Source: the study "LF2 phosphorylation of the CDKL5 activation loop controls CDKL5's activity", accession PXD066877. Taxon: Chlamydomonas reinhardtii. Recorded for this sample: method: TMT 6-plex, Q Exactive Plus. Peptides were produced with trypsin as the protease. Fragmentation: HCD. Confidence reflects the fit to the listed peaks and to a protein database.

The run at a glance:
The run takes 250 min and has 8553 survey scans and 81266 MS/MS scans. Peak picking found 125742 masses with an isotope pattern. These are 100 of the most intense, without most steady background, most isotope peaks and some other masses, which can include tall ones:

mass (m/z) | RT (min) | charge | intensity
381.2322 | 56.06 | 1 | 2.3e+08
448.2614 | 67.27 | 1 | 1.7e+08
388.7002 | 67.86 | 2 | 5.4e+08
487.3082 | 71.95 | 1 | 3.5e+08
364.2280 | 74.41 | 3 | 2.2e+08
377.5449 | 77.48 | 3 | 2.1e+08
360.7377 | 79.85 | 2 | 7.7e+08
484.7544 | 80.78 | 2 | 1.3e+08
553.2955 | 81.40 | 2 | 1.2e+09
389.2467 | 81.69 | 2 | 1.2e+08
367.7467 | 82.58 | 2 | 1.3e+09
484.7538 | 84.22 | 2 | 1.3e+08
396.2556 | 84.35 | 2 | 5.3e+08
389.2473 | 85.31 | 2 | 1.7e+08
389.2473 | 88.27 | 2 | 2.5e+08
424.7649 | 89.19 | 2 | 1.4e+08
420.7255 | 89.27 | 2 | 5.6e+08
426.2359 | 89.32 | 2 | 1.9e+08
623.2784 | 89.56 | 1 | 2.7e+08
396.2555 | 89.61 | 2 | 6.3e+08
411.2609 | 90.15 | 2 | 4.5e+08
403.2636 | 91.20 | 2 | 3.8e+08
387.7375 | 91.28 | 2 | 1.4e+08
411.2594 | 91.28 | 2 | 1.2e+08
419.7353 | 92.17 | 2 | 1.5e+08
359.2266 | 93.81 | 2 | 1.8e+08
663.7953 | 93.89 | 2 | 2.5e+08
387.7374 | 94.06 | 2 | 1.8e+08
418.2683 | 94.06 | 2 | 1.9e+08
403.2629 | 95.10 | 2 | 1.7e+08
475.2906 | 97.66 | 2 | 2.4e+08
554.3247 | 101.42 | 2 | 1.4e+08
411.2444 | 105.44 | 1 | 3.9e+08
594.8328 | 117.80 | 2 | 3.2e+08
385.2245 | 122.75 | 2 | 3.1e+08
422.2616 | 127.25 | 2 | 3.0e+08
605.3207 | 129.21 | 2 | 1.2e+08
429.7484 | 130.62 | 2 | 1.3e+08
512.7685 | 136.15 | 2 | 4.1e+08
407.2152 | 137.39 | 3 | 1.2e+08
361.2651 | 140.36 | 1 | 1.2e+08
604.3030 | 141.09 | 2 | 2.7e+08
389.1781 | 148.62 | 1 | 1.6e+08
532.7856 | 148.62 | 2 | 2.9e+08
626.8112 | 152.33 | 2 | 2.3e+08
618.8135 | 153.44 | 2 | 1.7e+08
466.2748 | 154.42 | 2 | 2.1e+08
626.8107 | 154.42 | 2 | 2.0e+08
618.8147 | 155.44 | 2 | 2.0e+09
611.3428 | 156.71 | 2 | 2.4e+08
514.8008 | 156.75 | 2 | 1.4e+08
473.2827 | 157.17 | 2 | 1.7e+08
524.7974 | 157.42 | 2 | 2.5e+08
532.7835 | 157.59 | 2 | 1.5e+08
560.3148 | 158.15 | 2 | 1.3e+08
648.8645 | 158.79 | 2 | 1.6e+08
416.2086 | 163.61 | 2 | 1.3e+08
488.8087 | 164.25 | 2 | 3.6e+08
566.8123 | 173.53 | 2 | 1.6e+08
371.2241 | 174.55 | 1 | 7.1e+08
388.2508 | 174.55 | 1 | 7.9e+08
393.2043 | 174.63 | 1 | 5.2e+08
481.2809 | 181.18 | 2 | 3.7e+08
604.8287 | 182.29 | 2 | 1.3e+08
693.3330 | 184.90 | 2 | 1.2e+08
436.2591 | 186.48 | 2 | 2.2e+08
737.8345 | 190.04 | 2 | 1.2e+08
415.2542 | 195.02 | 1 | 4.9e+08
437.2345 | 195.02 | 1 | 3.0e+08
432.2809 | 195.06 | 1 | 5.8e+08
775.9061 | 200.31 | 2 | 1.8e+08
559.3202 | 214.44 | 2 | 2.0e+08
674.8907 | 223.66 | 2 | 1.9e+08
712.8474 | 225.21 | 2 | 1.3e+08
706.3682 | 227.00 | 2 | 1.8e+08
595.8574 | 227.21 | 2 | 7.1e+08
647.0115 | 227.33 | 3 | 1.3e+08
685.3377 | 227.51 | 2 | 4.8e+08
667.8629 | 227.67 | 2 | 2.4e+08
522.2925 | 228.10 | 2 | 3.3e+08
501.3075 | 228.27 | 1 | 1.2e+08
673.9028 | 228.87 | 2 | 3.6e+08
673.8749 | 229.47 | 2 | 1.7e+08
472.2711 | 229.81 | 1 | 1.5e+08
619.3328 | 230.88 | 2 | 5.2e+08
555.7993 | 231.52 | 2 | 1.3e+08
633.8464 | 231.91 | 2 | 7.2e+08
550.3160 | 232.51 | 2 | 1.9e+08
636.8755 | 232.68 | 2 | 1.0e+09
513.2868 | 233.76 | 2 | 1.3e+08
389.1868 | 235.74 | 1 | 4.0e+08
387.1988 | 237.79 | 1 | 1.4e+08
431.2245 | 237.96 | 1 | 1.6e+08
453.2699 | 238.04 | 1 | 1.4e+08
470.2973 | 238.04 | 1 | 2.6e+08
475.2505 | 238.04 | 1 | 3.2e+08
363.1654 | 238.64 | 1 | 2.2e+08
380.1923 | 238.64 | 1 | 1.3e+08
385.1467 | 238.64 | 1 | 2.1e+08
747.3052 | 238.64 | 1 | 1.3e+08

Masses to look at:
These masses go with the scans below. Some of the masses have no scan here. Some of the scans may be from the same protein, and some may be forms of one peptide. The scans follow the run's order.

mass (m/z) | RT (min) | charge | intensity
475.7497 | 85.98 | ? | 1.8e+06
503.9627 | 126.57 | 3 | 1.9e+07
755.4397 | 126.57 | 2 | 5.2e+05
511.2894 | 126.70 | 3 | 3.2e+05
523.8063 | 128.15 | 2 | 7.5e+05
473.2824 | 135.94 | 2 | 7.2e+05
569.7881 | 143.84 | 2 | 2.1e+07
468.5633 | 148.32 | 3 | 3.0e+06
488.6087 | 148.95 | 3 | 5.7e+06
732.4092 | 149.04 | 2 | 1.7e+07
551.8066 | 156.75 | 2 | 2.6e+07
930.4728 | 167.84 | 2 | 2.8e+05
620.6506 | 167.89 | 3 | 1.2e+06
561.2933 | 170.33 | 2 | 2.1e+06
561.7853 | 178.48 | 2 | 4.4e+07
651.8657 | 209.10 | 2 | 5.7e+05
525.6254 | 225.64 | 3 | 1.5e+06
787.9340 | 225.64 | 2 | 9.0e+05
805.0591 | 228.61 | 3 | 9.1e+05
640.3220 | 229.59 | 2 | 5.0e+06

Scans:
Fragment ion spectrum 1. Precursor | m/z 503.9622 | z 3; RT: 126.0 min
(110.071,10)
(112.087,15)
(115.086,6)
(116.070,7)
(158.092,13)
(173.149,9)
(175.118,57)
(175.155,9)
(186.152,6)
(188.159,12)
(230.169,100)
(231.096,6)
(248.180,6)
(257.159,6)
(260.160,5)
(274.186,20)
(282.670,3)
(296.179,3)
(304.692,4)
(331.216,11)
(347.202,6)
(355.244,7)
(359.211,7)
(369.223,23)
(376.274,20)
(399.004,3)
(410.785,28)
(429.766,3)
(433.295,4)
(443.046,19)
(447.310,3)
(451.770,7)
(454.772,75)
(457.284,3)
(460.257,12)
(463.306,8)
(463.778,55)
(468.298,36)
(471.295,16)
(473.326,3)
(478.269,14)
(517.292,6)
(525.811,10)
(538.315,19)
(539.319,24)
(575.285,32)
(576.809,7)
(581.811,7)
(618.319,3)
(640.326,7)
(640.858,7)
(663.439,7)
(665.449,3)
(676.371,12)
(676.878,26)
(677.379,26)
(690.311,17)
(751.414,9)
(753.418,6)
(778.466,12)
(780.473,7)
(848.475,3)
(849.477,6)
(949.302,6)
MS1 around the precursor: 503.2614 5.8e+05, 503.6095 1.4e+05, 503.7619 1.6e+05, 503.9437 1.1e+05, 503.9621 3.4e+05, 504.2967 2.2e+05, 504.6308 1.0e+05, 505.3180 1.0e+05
Matched peaks:
whole tag	230.169
b1	331.216
y1	376.274
y3++	410.785
b2	460.257
y2	463.306
y4++	468.298
y5++	525.811
b3	575.285
b4	690.311
Sequences that fit:
1) [+229.1629]-TEDDK[+229.1629]SK[+229.1629] 99%
Protein: Dynein gamma chain, flagellar outer arm (ODA2, Q39575)

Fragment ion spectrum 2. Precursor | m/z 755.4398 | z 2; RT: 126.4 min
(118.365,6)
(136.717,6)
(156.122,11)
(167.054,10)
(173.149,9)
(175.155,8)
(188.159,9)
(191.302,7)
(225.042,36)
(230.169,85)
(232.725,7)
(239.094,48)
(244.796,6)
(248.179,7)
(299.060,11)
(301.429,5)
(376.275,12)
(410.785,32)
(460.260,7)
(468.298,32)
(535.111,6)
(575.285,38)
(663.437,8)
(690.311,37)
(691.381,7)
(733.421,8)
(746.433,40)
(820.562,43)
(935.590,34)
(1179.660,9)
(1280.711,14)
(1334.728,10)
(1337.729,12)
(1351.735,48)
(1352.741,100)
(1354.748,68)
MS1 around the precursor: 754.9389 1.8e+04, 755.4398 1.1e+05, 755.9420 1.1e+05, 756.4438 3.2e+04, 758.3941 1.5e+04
Same neutral mass as scan 1, at another charge and at about the same time. The peaks in common include scan 1's b2, b3, b4, y1 and y4++.
Matched peaks:
whole tag	230.169
y1	376.275
b2	460.260
y4++	468.298
b3	575.285
b4	690.311
precursor-H2O++	746.433
y3	820.562
y4	935.590
y6	1179.660
Sequences that fit:
1) [+229.1629]-TEDDK[+229.1629]SK[+229.1629] 95%
Protein: Dynein gamma chain, flagellar outer arm (ODA2, Q39575)

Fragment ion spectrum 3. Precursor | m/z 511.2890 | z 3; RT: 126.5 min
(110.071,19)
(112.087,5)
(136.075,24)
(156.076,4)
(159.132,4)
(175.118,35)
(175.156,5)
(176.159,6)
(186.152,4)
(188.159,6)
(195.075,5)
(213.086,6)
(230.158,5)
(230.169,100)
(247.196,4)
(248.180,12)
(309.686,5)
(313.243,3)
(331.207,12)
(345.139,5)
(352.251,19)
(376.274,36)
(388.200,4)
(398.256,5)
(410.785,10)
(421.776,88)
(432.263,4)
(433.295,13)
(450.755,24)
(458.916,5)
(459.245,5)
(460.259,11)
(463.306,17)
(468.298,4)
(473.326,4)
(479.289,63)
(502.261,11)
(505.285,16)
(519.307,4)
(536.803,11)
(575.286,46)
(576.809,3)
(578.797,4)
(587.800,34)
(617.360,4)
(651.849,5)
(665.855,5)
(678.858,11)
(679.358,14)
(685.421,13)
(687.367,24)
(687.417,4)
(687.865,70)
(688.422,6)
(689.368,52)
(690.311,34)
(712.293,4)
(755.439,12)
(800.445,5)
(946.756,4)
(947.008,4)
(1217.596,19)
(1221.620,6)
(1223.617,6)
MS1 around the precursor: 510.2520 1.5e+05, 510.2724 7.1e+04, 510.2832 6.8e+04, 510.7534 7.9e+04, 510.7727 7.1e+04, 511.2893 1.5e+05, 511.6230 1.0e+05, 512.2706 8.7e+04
Relative to scan 2, the neutral mass is about 21.98 Da heavier. The peaks in common include that scan's b2, b3 and y1. Moved by the same mass, divided by the ion's charge: that scan's b4 to 712.293, y4++ to 479.289.
Matched peaks:
whole tag	230.169
y1	376.274
y3++	410.785
a2	432.263
b2	460.259
y2	463.306
y4++	479.289
precursor-H2O+++	505.285
y5++	536.803
b3	575.286
b6++	578.797
b4	712.293
Sequences that fit:
1) [+229.1629]-TEDDK[+229.1629]SK[+229.1629] with a sodium ion in place of a proton (+21.982 Da) (unlocalised) 90%
Protein: Dynein gamma chain, flagellar outer arm (ODA2, Q39575)

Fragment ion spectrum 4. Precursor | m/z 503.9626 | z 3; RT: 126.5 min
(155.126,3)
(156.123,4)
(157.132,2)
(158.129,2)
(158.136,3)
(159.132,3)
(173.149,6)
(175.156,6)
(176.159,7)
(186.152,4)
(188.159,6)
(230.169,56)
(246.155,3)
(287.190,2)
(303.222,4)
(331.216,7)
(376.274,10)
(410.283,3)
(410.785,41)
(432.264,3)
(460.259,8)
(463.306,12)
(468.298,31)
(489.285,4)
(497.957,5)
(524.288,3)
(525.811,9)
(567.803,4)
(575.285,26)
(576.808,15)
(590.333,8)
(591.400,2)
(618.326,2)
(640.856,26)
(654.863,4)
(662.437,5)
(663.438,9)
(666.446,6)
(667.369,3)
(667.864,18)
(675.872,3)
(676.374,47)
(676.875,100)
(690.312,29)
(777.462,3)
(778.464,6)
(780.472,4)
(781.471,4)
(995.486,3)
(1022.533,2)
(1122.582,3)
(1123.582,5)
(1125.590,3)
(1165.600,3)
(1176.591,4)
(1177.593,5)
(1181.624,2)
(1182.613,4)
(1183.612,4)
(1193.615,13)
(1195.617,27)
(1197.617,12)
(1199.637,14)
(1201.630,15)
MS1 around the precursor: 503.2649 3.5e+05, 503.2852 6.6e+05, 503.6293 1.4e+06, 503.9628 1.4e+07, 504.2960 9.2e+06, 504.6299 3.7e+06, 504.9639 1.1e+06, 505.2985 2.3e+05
Same neutral mass as scan 2, at another charge and at about the same time. The peaks in common include scan 2's b2, b3, b4, y1 and y4++.
Matched peaks:
whole tag	230.169
a1	303.222
b1	331.216
y1	376.274
y3++	410.785
a2	432.264
b2	460.259
y2	463.306
y4++	468.298
precursor-H2O+++	497.957
b5++	524.288
y5++	525.811
b6++	567.803
b3	575.285
y6++	590.333
b4	690.312
Sequences that fit:
1) [+229.1629]-TEDDK[+229.1629]SK[+229.1629] 99%
Protein: Dynein gamma chain, flagellar outer arm (ODA2, Q39575)

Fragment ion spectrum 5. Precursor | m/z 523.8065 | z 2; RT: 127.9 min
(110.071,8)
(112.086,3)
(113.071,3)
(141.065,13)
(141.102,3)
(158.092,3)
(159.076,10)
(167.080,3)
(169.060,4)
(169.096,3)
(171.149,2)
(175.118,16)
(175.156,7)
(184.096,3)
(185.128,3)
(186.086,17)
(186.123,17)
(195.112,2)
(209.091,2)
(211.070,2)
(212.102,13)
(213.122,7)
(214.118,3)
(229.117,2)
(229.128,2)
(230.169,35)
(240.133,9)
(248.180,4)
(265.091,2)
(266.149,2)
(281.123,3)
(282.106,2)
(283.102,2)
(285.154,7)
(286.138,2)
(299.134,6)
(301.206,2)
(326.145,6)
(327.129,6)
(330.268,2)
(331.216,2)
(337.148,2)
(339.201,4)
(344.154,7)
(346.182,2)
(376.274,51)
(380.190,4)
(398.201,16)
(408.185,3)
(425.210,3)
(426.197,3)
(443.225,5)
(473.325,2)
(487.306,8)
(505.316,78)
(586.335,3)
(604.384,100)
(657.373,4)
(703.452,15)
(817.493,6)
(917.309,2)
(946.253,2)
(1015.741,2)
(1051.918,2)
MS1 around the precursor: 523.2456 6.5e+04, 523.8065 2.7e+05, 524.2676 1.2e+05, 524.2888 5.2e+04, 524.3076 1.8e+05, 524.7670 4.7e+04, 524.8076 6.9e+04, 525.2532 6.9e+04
Matched peaks:
b2-H2O	141.065
internal AN-CO	158.092
b2	159.076
internal AN	186.086
internal NV-CO	186.123
b3-H2O	212.102
internal NV	214.118
internal VE	229.117
whole tag	230.169
internal ANV	285.154
b4-H2O	326.145
b4-NH3	327.129
b4	344.154
y1	376.274
b5-H2O	425.210
b5-NH3	426.197
b5	443.225
y2-H2O	487.306
y2	505.316
y3	604.384
y4	703.452
y5	817.493
Sequences that fit:
1) GTANVVEK[+229.1629] 99%
Protein: Uncharacterized protein (CHLRE_14g632350v5, A0A2K3CYS9)

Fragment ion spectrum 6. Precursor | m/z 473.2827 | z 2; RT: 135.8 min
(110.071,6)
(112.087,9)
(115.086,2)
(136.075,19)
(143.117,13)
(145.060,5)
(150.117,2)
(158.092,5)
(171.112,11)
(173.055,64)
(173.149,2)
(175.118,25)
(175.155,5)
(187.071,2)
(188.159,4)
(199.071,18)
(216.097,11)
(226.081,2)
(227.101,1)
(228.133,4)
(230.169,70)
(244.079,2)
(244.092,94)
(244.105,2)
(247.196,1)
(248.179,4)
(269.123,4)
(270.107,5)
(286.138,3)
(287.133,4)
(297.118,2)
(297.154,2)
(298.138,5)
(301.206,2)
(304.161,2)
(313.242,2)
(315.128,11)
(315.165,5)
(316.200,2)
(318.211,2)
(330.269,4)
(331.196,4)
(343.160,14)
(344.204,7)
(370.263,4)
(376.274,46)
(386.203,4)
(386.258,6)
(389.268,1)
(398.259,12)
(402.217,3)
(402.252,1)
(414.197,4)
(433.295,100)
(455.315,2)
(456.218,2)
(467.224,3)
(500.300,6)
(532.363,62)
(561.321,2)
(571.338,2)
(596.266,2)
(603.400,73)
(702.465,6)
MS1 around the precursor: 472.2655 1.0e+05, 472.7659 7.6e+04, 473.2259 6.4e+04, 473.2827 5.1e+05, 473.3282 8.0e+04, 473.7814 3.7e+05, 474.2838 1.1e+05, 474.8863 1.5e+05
Matched peaks:
internal AV-CO	143.117
a2	145.060
internal AV	171.112
b2	173.055
a3	216.097
b3-H2O	226.081
internal GAV	228.133
whole tag	230.169
b3	244.092
a4	315.165
b4	343.160
y1	376.274
a5	386.203
b5	414.197
y2	433.295
y3	532.363
y4	603.400
y5	702.465
Sequences that fit:
1) DGAVAVGK[+229.1629] 99%
Protein: Uncharacterized protein (CHLRE_14g632350v5, A0A2K3CYS9)

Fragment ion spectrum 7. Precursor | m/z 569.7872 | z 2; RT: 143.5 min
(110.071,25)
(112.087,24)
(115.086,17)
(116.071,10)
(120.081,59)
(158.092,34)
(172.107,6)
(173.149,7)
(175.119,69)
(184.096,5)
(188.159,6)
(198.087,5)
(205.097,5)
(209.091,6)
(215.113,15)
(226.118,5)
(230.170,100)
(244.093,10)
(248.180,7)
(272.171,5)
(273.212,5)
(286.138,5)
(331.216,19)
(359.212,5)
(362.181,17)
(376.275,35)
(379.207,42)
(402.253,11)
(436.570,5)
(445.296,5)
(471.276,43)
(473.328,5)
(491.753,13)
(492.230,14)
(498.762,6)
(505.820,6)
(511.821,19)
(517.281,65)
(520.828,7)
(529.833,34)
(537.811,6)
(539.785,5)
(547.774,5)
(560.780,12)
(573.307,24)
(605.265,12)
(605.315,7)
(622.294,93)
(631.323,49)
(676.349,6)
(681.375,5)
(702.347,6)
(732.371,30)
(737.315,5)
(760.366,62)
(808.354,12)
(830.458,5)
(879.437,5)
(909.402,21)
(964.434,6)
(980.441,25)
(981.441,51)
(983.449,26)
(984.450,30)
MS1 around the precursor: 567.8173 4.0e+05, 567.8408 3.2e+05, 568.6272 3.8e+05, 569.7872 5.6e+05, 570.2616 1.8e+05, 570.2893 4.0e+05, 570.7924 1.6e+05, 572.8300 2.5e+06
Matched peaks:
Imm-R-NH3	112.087
Imm-F	120.081
y1-NH3	158.092
y1	175.119
internal FG	205.097
y2-NH3	215.113
whole tag	230.170
internal NE	244.093
b1	331.216
y3-NH3	362.181
y3	379.207
b2	402.253
b3	517.281
precursor-H2O++	560.780
y5-NH3	605.265
y5	622.294
b4	631.323
a5	732.371
y6	737.315
b5	760.366
y7	808.354
Sequences that fit:
1) [+229.1629]-TADNEFGR 99%
Protein: Uncharacterized protein (CHLRE_16g688650v5, A0A2K3CU52)

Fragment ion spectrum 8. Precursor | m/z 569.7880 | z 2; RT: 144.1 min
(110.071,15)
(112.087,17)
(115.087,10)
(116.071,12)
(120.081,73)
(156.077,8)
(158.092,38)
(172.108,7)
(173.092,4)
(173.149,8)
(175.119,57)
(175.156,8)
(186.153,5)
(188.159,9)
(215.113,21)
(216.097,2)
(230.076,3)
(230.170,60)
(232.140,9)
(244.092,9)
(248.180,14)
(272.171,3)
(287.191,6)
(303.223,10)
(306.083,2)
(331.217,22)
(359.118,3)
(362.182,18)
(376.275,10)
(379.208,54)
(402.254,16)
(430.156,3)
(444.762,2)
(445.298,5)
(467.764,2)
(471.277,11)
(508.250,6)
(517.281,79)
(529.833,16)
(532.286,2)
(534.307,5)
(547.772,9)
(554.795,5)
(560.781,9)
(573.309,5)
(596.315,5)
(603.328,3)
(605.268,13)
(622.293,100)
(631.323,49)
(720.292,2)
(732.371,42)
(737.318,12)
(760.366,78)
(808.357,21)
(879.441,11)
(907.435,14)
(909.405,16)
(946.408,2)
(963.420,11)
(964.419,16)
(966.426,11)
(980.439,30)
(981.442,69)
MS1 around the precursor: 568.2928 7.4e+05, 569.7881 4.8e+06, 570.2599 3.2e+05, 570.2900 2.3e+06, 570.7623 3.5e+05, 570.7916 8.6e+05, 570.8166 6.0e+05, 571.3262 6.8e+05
The same precursor as scan 7. The peaks in common include that scan's b3, b4, b5, y1, y3, y5, y6 and y7.
Matched peaks:
Imm-R-NH3	112.087
Imm-F	120.081
y1-NH3	158.092
y1	175.119
y2-NH3	215.113
internal NE-CO	216.097
internal DN	230.076
whole tag	230.170
y2	232.140
internal NE	244.092
a1	303.223
b1	331.217
internal DNE	359.118
y3-NH3	362.182
y3	379.208
b2	402.254
internal ADNE	430.156
y4	508.250
b3	517.281
precursor-H2O++	560.781
a4	603.328
y5-NH3	605.268
y5	622.293
b4	631.323
y6-NH3	720.292
a5	732.371
y6	737.318
b5	760.366
y7	808.357
a6	879.441
b6	907.435
Sequences that fit:
1) [+229.1629]-TADNEFGR 99%
Protein: Uncharacterized protein (CHLRE_16g688650v5, A0A2K3CU52)

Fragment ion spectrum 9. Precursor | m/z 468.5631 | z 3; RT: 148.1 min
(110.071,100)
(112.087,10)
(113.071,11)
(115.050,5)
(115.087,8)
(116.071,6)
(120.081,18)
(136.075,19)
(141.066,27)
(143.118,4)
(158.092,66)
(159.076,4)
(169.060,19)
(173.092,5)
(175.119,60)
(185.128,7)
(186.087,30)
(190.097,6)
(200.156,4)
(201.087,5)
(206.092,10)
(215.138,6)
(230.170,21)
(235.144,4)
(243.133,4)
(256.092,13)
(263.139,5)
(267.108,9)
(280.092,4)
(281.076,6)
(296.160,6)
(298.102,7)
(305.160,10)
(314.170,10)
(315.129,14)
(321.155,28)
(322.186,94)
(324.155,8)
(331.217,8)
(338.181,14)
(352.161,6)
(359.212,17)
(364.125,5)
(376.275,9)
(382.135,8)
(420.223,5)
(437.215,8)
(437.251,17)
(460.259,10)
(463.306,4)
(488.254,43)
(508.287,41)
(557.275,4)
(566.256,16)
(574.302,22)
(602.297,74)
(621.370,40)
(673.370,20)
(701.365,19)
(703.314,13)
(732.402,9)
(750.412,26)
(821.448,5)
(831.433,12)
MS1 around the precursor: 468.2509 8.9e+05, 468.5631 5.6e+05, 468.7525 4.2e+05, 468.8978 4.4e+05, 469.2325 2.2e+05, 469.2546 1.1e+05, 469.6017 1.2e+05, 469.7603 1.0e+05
Matched peaks:
Imm-H	110.071
Imm-R-NH3	112.087
Imm-F	120.081
y1-NH3	158.092
y1	175.119
whole tag	230.170
internal HE	267.108
y2-NH3	305.160
y2	322.186
a1	331.217
y5++	352.161
b1	359.212
internal HED-H2O	364.125
internal HED	382.135
y3	437.215
a2	460.259
b2	488.254
y4	566.256
a3	574.302
b3	602.297
a4	673.370
b4	701.365
y5	703.314
Sequences that fit:
1) [+229.1629]-EENVHEDFR 99%
Protein: Dynein gamma chain, flagellar outer arm (ODA2, Q39575)

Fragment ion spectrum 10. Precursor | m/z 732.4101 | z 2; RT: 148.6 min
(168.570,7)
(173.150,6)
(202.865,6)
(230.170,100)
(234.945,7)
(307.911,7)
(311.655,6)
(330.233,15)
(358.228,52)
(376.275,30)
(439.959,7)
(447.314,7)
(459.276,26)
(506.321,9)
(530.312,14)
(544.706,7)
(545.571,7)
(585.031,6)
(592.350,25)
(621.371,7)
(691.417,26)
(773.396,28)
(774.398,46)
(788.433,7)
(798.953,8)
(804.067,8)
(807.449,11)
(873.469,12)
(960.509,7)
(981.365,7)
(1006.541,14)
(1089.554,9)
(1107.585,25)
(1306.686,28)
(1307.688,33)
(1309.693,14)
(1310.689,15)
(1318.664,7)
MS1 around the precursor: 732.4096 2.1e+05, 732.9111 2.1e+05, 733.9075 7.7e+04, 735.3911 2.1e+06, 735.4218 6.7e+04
Matched peaks:
whole tag	230.170
a1	330.233
b1	358.228
y1	376.275
b2	459.276
b3	530.312
y3	592.350
y4	691.417
b5	773.396
y5-H2O	788.433
y8-NH3	1089.554
Sequences that fit:
1) [+229.1629]-QTAQDVSEK[+229.1629] 99%
Protein: Dynein gamma chain, flagellar outer arm (ODA2, Q39575)

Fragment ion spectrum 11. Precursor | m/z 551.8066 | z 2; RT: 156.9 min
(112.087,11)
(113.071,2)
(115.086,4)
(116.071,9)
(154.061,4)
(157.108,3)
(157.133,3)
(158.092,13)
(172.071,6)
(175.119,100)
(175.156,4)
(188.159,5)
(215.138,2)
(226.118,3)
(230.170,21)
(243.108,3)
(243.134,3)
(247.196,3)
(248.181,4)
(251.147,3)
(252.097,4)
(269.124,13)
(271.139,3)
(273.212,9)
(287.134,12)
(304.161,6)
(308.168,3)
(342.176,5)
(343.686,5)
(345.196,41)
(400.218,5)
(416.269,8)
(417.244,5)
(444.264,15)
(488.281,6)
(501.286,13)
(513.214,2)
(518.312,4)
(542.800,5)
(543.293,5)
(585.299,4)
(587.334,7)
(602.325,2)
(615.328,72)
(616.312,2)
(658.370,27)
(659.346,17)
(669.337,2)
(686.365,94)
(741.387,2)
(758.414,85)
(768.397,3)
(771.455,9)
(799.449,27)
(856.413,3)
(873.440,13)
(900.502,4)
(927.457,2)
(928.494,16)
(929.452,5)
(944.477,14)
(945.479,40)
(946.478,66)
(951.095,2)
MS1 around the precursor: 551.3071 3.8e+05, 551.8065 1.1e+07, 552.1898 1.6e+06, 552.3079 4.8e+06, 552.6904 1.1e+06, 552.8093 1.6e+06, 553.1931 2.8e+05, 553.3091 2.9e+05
Matched peaks:
Imm-R-NH3	112.087
y1-H2O	157.108
y1-NH3	158.092
internal GN	172.071
y1	175.119
internal IE-CO	215.138
whole tag	230.170
internal GNA	243.108
internal IE	243.134
internal VGN	271.139
y2-NH3	287.134
y2	304.161
internal VGNA	342.176
b1	345.196
y3-NH3	400.218
a2	416.269
y3	417.244
b2	444.264
y4	488.281
b3	501.286
precursor-H2O++	542.800
precursor-NH3++	543.293
y5-NH3	585.299
a4	587.334
y5	602.325
b4	615.328
a5	658.370
y6	659.346
b5-NH3	669.337
b5	686.365
y7-NH3	741.387
y7	758.414
a6	771.455
b6	799.449
a7	900.502
b7	928.494
Sequences that fit:
1) [+229.1629]-DVGNAIER 99%
Protein: Uncharacterized protein (CHLRE_14g632350v5, A0A2K3CYS9)

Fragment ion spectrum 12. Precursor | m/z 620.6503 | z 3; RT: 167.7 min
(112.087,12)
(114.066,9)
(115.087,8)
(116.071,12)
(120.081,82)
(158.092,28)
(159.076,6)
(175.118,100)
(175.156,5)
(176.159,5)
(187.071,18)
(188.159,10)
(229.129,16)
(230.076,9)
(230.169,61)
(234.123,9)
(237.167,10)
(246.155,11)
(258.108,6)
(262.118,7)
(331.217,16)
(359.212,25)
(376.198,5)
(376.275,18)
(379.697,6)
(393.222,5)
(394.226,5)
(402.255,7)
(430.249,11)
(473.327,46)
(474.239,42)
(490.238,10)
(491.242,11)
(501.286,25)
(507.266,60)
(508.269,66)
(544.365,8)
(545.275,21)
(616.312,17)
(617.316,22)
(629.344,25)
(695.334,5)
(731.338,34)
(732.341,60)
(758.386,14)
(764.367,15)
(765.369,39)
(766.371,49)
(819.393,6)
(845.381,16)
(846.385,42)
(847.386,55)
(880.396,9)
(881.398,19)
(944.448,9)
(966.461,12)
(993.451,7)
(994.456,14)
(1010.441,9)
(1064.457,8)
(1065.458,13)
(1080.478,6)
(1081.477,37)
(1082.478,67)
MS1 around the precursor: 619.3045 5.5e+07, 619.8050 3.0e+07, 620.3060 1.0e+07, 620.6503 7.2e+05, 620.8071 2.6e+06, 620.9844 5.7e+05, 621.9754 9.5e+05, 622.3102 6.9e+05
Matched peaks:
whole tag	230.169
y2++	237.167
internal ADA	258.108
a1	331.217
b1	359.212
y1	376.275
a2	402.255
b2	430.249
y2	473.327
b3	501.286
y3	544.365
b4	629.344
b5	758.386
b7	944.448
Sequences that fit:
1) [+229.1629]-EAAQEADADGEAPK[+229.1629] 99%
Protein: Uncharacterized protein (CHLRE_14g632350v5, A0A2K3CYS9)

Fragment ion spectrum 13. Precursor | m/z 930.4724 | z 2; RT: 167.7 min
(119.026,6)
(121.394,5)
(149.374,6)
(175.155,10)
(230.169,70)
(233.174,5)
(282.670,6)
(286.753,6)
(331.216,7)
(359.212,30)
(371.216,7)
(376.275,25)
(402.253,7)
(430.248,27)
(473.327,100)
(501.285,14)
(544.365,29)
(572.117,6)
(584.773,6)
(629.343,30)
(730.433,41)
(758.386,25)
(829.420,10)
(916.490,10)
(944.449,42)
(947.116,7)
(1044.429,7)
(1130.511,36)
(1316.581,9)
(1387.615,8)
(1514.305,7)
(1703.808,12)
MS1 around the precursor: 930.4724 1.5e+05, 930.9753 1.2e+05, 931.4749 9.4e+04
The same neutral mass as scan 12, at another charge and at about the same time. Recurring here: that scan's b2, b3, b4, b5, b7, y1, y2 and y3.
Matched peaks:
whole tag	230.169
a1	331.216
b1	359.212
y1	376.275
a2	402.253
b2	430.248
y2	473.327
b3	501.285
y3	544.365
b4	629.343
y5	730.433
b5	758.386
b6	829.420
y7	916.490
b7	944.449
b9	1130.511
b11	1316.581
b12	1387.615
Sequences that fit:
1) [+229.1629]-EAAQEADADGEAPK[+229.1629] 99%
Protein: Uncharacterized protein (CHLRE_14g632350v5, A0A2K3CYS9)

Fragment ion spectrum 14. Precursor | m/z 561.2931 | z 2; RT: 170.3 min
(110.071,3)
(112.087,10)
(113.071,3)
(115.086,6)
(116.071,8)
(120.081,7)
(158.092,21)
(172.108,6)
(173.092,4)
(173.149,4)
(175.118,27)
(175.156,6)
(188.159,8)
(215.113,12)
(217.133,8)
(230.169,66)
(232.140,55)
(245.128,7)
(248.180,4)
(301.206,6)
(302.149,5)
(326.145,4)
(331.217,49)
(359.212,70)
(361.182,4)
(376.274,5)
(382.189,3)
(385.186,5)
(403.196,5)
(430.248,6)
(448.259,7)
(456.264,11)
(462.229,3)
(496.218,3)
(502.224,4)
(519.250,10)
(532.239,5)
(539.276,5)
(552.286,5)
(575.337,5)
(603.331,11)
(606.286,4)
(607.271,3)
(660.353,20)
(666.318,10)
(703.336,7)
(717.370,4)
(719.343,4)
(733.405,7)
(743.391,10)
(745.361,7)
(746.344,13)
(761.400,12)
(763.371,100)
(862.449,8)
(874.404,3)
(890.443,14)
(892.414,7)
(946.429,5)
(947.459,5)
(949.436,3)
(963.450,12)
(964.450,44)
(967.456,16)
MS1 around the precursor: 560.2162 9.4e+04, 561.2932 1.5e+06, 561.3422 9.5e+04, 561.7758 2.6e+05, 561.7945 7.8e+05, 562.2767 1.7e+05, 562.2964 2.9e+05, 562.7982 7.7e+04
Matched peaks:
Imm-R-NH3	112.087
Imm-F	120.081
y1-NH3	158.092
y1	175.118
y2-NH3	215.113
internal PF-CO	217.133
whole tag	230.169
y2	232.140
internal PF	245.128
internal PFG	302.149
a1	331.217
b1	359.212
y3	361.182
y7++	382.189
internal PFGT	403.196
b2	456.264
y4	462.229
y5-NH3	502.224
y5	519.250
internal PFGTE	532.239
precursor-H2O++	552.286
a3	575.337
b3	603.331
b4	660.353
y6	666.318
a5	733.405
b5-H2O	743.391
y7-H2O	745.361
y7-NH3	746.344
b5	761.400
y7	763.371
a6	862.449
b6	890.443
b7	947.459
Sequences that fit:
1) [+229.1629]-EPFGTEGR 99%
Protein: glucose-6-phosphate dehydrogenase (NADP(+)) (CHLRE_17g725550v5, A0A2K3CQK6)

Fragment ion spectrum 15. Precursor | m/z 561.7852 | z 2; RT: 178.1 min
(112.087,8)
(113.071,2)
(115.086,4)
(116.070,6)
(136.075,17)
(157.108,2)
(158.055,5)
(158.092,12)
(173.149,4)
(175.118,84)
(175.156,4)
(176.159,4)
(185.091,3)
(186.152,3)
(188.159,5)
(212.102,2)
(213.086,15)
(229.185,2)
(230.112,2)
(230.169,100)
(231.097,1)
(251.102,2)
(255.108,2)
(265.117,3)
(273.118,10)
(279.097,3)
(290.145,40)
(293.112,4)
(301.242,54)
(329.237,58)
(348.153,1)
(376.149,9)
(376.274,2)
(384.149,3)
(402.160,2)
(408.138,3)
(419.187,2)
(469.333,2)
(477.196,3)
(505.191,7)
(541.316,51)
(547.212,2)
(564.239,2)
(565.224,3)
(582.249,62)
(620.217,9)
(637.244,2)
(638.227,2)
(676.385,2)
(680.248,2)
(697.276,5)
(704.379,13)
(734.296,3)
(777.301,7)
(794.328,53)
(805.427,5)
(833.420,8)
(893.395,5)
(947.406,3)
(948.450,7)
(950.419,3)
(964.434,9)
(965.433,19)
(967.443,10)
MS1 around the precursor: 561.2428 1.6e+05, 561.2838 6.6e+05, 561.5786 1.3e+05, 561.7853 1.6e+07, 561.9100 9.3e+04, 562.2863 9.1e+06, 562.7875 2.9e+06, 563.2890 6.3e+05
Matched peaks:
Imm-R-NH3	112.087
Imm-Y	136.075
y1-H2O	157.108
y1-NH3	158.092
y1	175.118
internal PD-CO	185.091
internal PD	213.086
whole tag	230.169
internal DY-CO	251.102
internal YE-CO	265.117
y2-NH3	273.118
internal DY	279.097
y2	290.145
internal YE	293.112
a1	301.242
b1	329.237
internal PDY	376.149
y3-NH3	402.160
internal DYE	408.138
y3	419.187
internal PDYE	505.191
b3	541.316
y4-H2O	564.239
y4-NH3	565.224
y4	582.249
internal PDYED	620.217
a4	676.385
y5-NH3	680.248
y5	697.276
b4	704.379
y6-NH3	777.301
y6	794.328
a5	805.427
b5	833.420
b6	948.450
Sequences that fit:
1) [+229.1629]-VPDYEDR 99%
Protein: Dynein gamma chain, flagellar outer arm (ODA2, Q39575)

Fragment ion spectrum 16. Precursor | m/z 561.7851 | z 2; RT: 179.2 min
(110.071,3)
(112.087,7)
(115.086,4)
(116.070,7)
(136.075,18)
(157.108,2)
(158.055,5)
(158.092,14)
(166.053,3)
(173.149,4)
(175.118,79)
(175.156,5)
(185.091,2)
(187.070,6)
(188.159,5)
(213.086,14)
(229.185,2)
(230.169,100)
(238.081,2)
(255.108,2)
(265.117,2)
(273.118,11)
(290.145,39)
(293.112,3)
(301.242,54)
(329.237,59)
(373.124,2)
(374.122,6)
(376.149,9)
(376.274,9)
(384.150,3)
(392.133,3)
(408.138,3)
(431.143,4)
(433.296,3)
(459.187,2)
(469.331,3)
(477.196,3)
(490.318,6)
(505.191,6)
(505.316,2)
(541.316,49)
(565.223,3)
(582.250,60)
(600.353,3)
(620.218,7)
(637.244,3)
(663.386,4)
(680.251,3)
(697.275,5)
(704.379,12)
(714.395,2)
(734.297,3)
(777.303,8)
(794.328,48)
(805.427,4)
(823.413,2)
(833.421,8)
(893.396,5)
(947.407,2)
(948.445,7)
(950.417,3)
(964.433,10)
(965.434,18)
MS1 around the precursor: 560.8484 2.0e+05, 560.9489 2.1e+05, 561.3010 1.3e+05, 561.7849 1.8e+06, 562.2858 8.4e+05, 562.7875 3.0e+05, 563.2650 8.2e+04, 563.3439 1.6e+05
The same precursor as scan 15. Recurring here: that scan's b4, b5, b6, y1, y2, y4, y5 and y6.
Matched peaks:
Imm-R-NH3	112.087
Imm-Y	136.075
y1-H2O	157.108
y1-NH3	158.092
y1	175.118
internal PD-CO	185.091
internal PD	213.086
whole tag	230.169
internal YE-CO	265.117
y2-NH3	273.118
y2	290.145
internal YE	293.112
a1	301.242
b1	329.237
internal PDY	376.149
internal DYE	408.138
internal PDYE	505.191
b3	541.316
y4-NH3	565.223
y4	582.250
internal PDYED	620.218
y5-NH3	680.251
y5	697.275
b4	704.379
y6-NH3	777.303
y6	794.328
a5	805.427
b5	833.421
b6	948.445
Sequences that fit:
1) [+229.1629]-VPDYEDR 99%
Protein: Dynein gamma chain, flagellar outer arm (ODA2, Q39575)

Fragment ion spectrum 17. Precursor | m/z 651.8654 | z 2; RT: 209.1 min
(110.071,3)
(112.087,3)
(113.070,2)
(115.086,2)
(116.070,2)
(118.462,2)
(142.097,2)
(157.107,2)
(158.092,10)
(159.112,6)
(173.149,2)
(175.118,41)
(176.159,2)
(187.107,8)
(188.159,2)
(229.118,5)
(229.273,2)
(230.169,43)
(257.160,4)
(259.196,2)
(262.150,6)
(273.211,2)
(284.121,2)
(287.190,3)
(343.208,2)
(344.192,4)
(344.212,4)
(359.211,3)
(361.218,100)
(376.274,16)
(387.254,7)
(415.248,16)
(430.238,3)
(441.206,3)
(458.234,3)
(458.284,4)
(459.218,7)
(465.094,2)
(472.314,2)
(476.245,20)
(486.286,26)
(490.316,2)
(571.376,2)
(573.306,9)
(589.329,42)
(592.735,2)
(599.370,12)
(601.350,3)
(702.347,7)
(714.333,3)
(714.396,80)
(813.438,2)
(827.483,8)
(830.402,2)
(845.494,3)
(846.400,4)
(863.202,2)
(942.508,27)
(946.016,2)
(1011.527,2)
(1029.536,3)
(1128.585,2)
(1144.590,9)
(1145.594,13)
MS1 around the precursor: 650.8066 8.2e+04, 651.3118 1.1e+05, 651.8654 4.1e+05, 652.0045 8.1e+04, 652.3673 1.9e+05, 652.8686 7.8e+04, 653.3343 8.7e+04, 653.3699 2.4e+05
Matched peaks:
Imm-R-NH3	112.087
y1-H2O	157.107
y1-NH3	158.092
internal SV-CO	159.112
y1	175.118
internal SV	187.107
internal LD	229.118
whole tag	230.169
y2-NH3	257.160
a1	259.196
b1	287.190
y3-H2O	343.208
y3-NH3	344.192
b2	344.212
y3	361.218
a3	387.254
b3	415.248
y4-H2O	458.234
y4-NH3	459.218
y4	476.245
b4	486.286
a5	571.376
y5	589.329
b5	599.370
b6	714.396
b7	827.483
b8	942.508
b9-H2O	1011.527
b9	1029.536
Sequences that fit:
1) [+229.1629]-GGAALDIN[+0.9840]SVR 99%
Protein: Dynein gamma chain, flagellar outer arm (ODA2, Q39575)

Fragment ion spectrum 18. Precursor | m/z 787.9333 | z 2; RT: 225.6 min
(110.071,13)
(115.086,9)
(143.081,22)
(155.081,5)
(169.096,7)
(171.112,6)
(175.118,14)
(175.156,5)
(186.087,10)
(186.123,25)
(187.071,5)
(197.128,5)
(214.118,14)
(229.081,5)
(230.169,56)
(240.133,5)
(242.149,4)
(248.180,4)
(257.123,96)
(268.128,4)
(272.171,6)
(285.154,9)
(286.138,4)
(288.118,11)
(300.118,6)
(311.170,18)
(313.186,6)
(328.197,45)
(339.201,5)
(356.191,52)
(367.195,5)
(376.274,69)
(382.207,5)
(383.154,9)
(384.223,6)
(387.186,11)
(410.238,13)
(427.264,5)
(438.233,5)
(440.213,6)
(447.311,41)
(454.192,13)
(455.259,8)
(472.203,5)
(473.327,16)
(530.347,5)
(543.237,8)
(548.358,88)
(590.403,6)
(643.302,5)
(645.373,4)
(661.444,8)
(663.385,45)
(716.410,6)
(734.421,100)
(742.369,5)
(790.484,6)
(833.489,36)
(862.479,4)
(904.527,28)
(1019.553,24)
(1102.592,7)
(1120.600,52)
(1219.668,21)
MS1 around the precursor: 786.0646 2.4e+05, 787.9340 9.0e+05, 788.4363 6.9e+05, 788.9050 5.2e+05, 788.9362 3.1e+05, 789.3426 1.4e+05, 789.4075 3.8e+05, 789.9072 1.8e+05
Matched peaks:
a2	115.086
b2	143.081
internal AV	171.112
internal AN	186.087
internal NV-CO	186.123
internal DA	187.071
internal NV	214.118
whole tag	230.169
internal AVA	242.149
b3	257.123
internal ANV	285.154
internal DAV	286.138
internal TDA	288.118
internal NVV	313.186
a4	328.197
b4	356.191
y1	376.274
internal ANVV	384.223
internal VTDA	387.186
a5	427.264
b5-NH3	438.233
y2	447.311
b5	455.259
y3-H2O	530.347
y3	548.358
y4-H2O	645.373
y4	663.385
y5-H2O	716.410
y5	734.421
b8	742.369
y6	833.489
y7	904.527
y8	1019.553
y9-H2O	1102.592
y9	1120.600
y10	1219.668
Sequences that fit:
1) AANVVTDAVADTAK[+229.1629] 99%
Protein: Uncharacterized protein (CHLRE_14g632350v5, A0A2K3CYS9)

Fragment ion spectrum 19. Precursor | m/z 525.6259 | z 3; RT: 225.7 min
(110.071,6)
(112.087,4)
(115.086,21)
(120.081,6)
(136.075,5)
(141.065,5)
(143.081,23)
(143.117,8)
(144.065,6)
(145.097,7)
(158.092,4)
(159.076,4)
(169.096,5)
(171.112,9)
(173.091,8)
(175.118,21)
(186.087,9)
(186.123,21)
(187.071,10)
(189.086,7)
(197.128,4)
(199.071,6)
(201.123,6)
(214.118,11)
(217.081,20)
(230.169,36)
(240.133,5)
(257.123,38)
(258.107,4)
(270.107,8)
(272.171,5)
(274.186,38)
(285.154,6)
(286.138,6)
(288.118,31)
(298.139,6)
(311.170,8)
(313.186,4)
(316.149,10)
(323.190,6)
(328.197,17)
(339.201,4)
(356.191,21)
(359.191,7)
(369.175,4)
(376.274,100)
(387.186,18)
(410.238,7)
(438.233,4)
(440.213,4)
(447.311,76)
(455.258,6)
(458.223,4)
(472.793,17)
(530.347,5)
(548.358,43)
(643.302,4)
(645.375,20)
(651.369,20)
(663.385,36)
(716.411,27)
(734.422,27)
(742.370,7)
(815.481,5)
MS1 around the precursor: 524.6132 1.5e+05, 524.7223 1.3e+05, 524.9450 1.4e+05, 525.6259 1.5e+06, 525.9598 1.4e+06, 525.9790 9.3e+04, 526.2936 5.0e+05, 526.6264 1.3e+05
The same neutral mass as scan 18, in a different charge state and at about the same time. The peaks in common include scan 18's b4, b5, b8, y1, y2, y3, y4 and y5.
Matched peaks:
a2	115.086
b2	143.081
internal AV-CO	143.117
internal TA-CO	145.097
internal AN-CO	158.092
internal DA-CO	159.076
internal AV	171.112
internal TA	173.091
internal AN	186.087
internal NV-CO	186.123
internal DA	187.071
internal TD-CO	189.086
internal TD-H2O	199.071
internal VT	201.123
internal NV	214.118
internal TD	217.081
whole tag	230.169
b3	257.123
internal TDA-H2O	270.107
internal ANV	285.154
internal DAV	286.138
internal TDA	288.118
internal VTD-H2O	298.139
internal NVV	313.186
internal VTD	316.149
y4-H2O++	323.190
a4	328.197
b4	356.191
y1	376.274
internal VTDA	387.186
b5-NH3	438.233
y2	447.311
b5	455.258
y3-H2O	530.347
y3	548.358
y4-H2O	645.375
y4	663.385
y5-H2O	716.411
y5	734.422
b8	742.370
y6-H2O	815.481
Sequences that fit:
1) AANVVTDAVADTAK[+229.1629] 99%
Protein: Uncharacterized protein (CHLRE_14g632350v5, A0A2K3CYS9)

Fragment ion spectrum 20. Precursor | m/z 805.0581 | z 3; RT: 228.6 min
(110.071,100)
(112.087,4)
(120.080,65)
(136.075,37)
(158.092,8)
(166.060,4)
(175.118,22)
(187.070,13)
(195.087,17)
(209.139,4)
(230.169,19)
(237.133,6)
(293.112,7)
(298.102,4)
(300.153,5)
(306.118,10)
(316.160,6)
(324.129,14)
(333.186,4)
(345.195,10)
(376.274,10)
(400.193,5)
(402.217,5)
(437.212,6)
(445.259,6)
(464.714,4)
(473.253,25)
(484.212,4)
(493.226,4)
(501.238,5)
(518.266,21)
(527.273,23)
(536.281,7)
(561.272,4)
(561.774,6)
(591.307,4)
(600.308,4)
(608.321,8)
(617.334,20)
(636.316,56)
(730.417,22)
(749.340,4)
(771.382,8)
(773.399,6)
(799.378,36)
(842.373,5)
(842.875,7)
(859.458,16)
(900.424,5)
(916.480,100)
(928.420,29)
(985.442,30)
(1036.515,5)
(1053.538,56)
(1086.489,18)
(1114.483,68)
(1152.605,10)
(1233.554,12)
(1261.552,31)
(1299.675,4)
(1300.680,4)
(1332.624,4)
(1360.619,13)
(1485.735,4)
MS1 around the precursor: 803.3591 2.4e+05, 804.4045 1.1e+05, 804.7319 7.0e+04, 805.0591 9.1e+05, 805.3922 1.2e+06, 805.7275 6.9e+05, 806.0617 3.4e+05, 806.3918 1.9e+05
Matched peaks:
Imm-H	110.071
Imm-R-NH3	112.087
Imm-F	120.080
Imm-Y	136.075
y1-NH3	158.092
y1	175.118
internal EG	187.070
internal HG	195.087
internal VH-CO	209.139
whole tag	230.169
internal VH	237.133
internal YE	293.112
internal GEI	300.153
internal HGE-H2O	306.118
y3-NH3	316.160
internal HGE	324.129
y3	333.186
b1	345.195
b2	402.217
internal HGEI	437.212
a3	445.259
b3	473.253
y5-NH3	501.238
y5	518.266
y10++	527.273
y6-NH3	600.308
a4	608.321
y6	617.334
b4	636.316
y7	730.417
b11++	749.340
a5	771.382
b5	799.378
b13++	842.373
b13++ isotope	842.875
y8	859.458
a6	900.424
y9	916.480
b6	928.420
b7	985.442
y10-NH3	1036.515
y10	1053.538
a8	1086.489
b8	1114.483
y11	1152.605
a9	1233.554
b9	1261.552
y12	1299.675
y12 isotope	1300.680
a10	1332.624
b10	1360.619
y14	1485.735
Sequences that fit:
1) [+229.1629]-DGAYYEGEFVHGEIVGQGTR 99%
Protein: Uncharacterized protein (CHLRE_16g688650v5, A0A2K3CU52)

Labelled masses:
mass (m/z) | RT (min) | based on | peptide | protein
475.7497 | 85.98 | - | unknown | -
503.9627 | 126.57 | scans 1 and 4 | [+229.1629]-TEDDK[+229.1629]SK[+229.1629] | ODA2
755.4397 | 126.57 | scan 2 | [+229.1629]-TEDDK[+229.1629]SK[+229.1629] | ODA2
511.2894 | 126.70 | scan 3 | [+229.1629]-TEDDK[+229.1629]SK[+229.1629] with a sodium ion in place of a proton (+21.982 Da); the site is not settled | ODA2
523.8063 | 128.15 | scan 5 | GTANVVEK[+229.1629] | Uncharacterized protein (A0A2K3CYS9)
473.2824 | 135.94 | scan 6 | DGAVAVGK[+229.1629] | Uncharacterized protein (A0A2K3CYS9)
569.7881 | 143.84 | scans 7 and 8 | [+229.1629]-TADNEFGR | Uncharacterized protein (A0A2K3CU52)
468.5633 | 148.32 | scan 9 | [+229.1629]-EENVHEDFR | ODA2
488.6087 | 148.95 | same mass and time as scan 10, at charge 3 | [+229.1629]-QTAQDVSEK[+229.1629] | ODA2
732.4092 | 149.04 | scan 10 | [+229.1629]-QTAQDVSEK[+229.1629] | ODA2
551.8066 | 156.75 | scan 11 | [+229.1629]-DVGNAIER | Uncharacterized protein (A0A2K3CYS9)
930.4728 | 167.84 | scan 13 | [+229.1629]-EAAQEADADGEAPK[+229.1629] | Uncharacterized protein (A0A2K3CYS9)
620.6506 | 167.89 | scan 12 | [+229.1629]-EAAQEADADGEAPK[+229.1629] | Uncharacterized protein (A0A2K3CYS9)
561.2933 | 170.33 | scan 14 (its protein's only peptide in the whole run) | [+229.1629]-EPFGTEGR | glucose-6-phosphate dehydrogenase (NADP(+)) (A0A2K3CQK6) (rests on one peptide)
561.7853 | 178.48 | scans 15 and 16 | [+229.1629]-VPDYEDR | ODA2
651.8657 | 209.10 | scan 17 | [+229.1629]-GGAALDIN[+0.9840]SVR | ODA2
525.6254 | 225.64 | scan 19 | AANVVTDAVADTAK[+229.1629] | Uncharacterized protein (A0A2K3CYS9)
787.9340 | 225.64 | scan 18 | AANVVTDAVADTAK[+229.1629] | Uncharacterized protein (A0A2K3CYS9)
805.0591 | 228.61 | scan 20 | [+229.1629]-DGAYYEGEFVHGEIVGQGTR | Uncharacterized protein (A0A2K3CU52)
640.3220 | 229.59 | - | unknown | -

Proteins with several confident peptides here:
- Scans 1, 2, 3, 4, 9, 10, 15, 16 and 17: 5 peptides of Dynein gamma chain, flagellar outer arm (ODA2, Q39575). These scans cover residues 3636-3644, 3767-3777, 3829-3835, 3965-3973 and 4466-4472 of its 4485 residues.
- Scans 5, 6, 11, 12, 13, 18 and 19: 5 peptides of Uncharacterized protein (CHLRE_14g632350v5, A0A2K3CYS9). These scans cover residues 48-55, 84-91, 121-142 and 332-345 of its 394 residues.
- Scans 7, 8 and 20: 2 peptides of Uncharacterized protein (CHLRE_16g688650v5, A0A2K3CU52). These scans cover residues 71-90 and 330-337 of its 470 residues.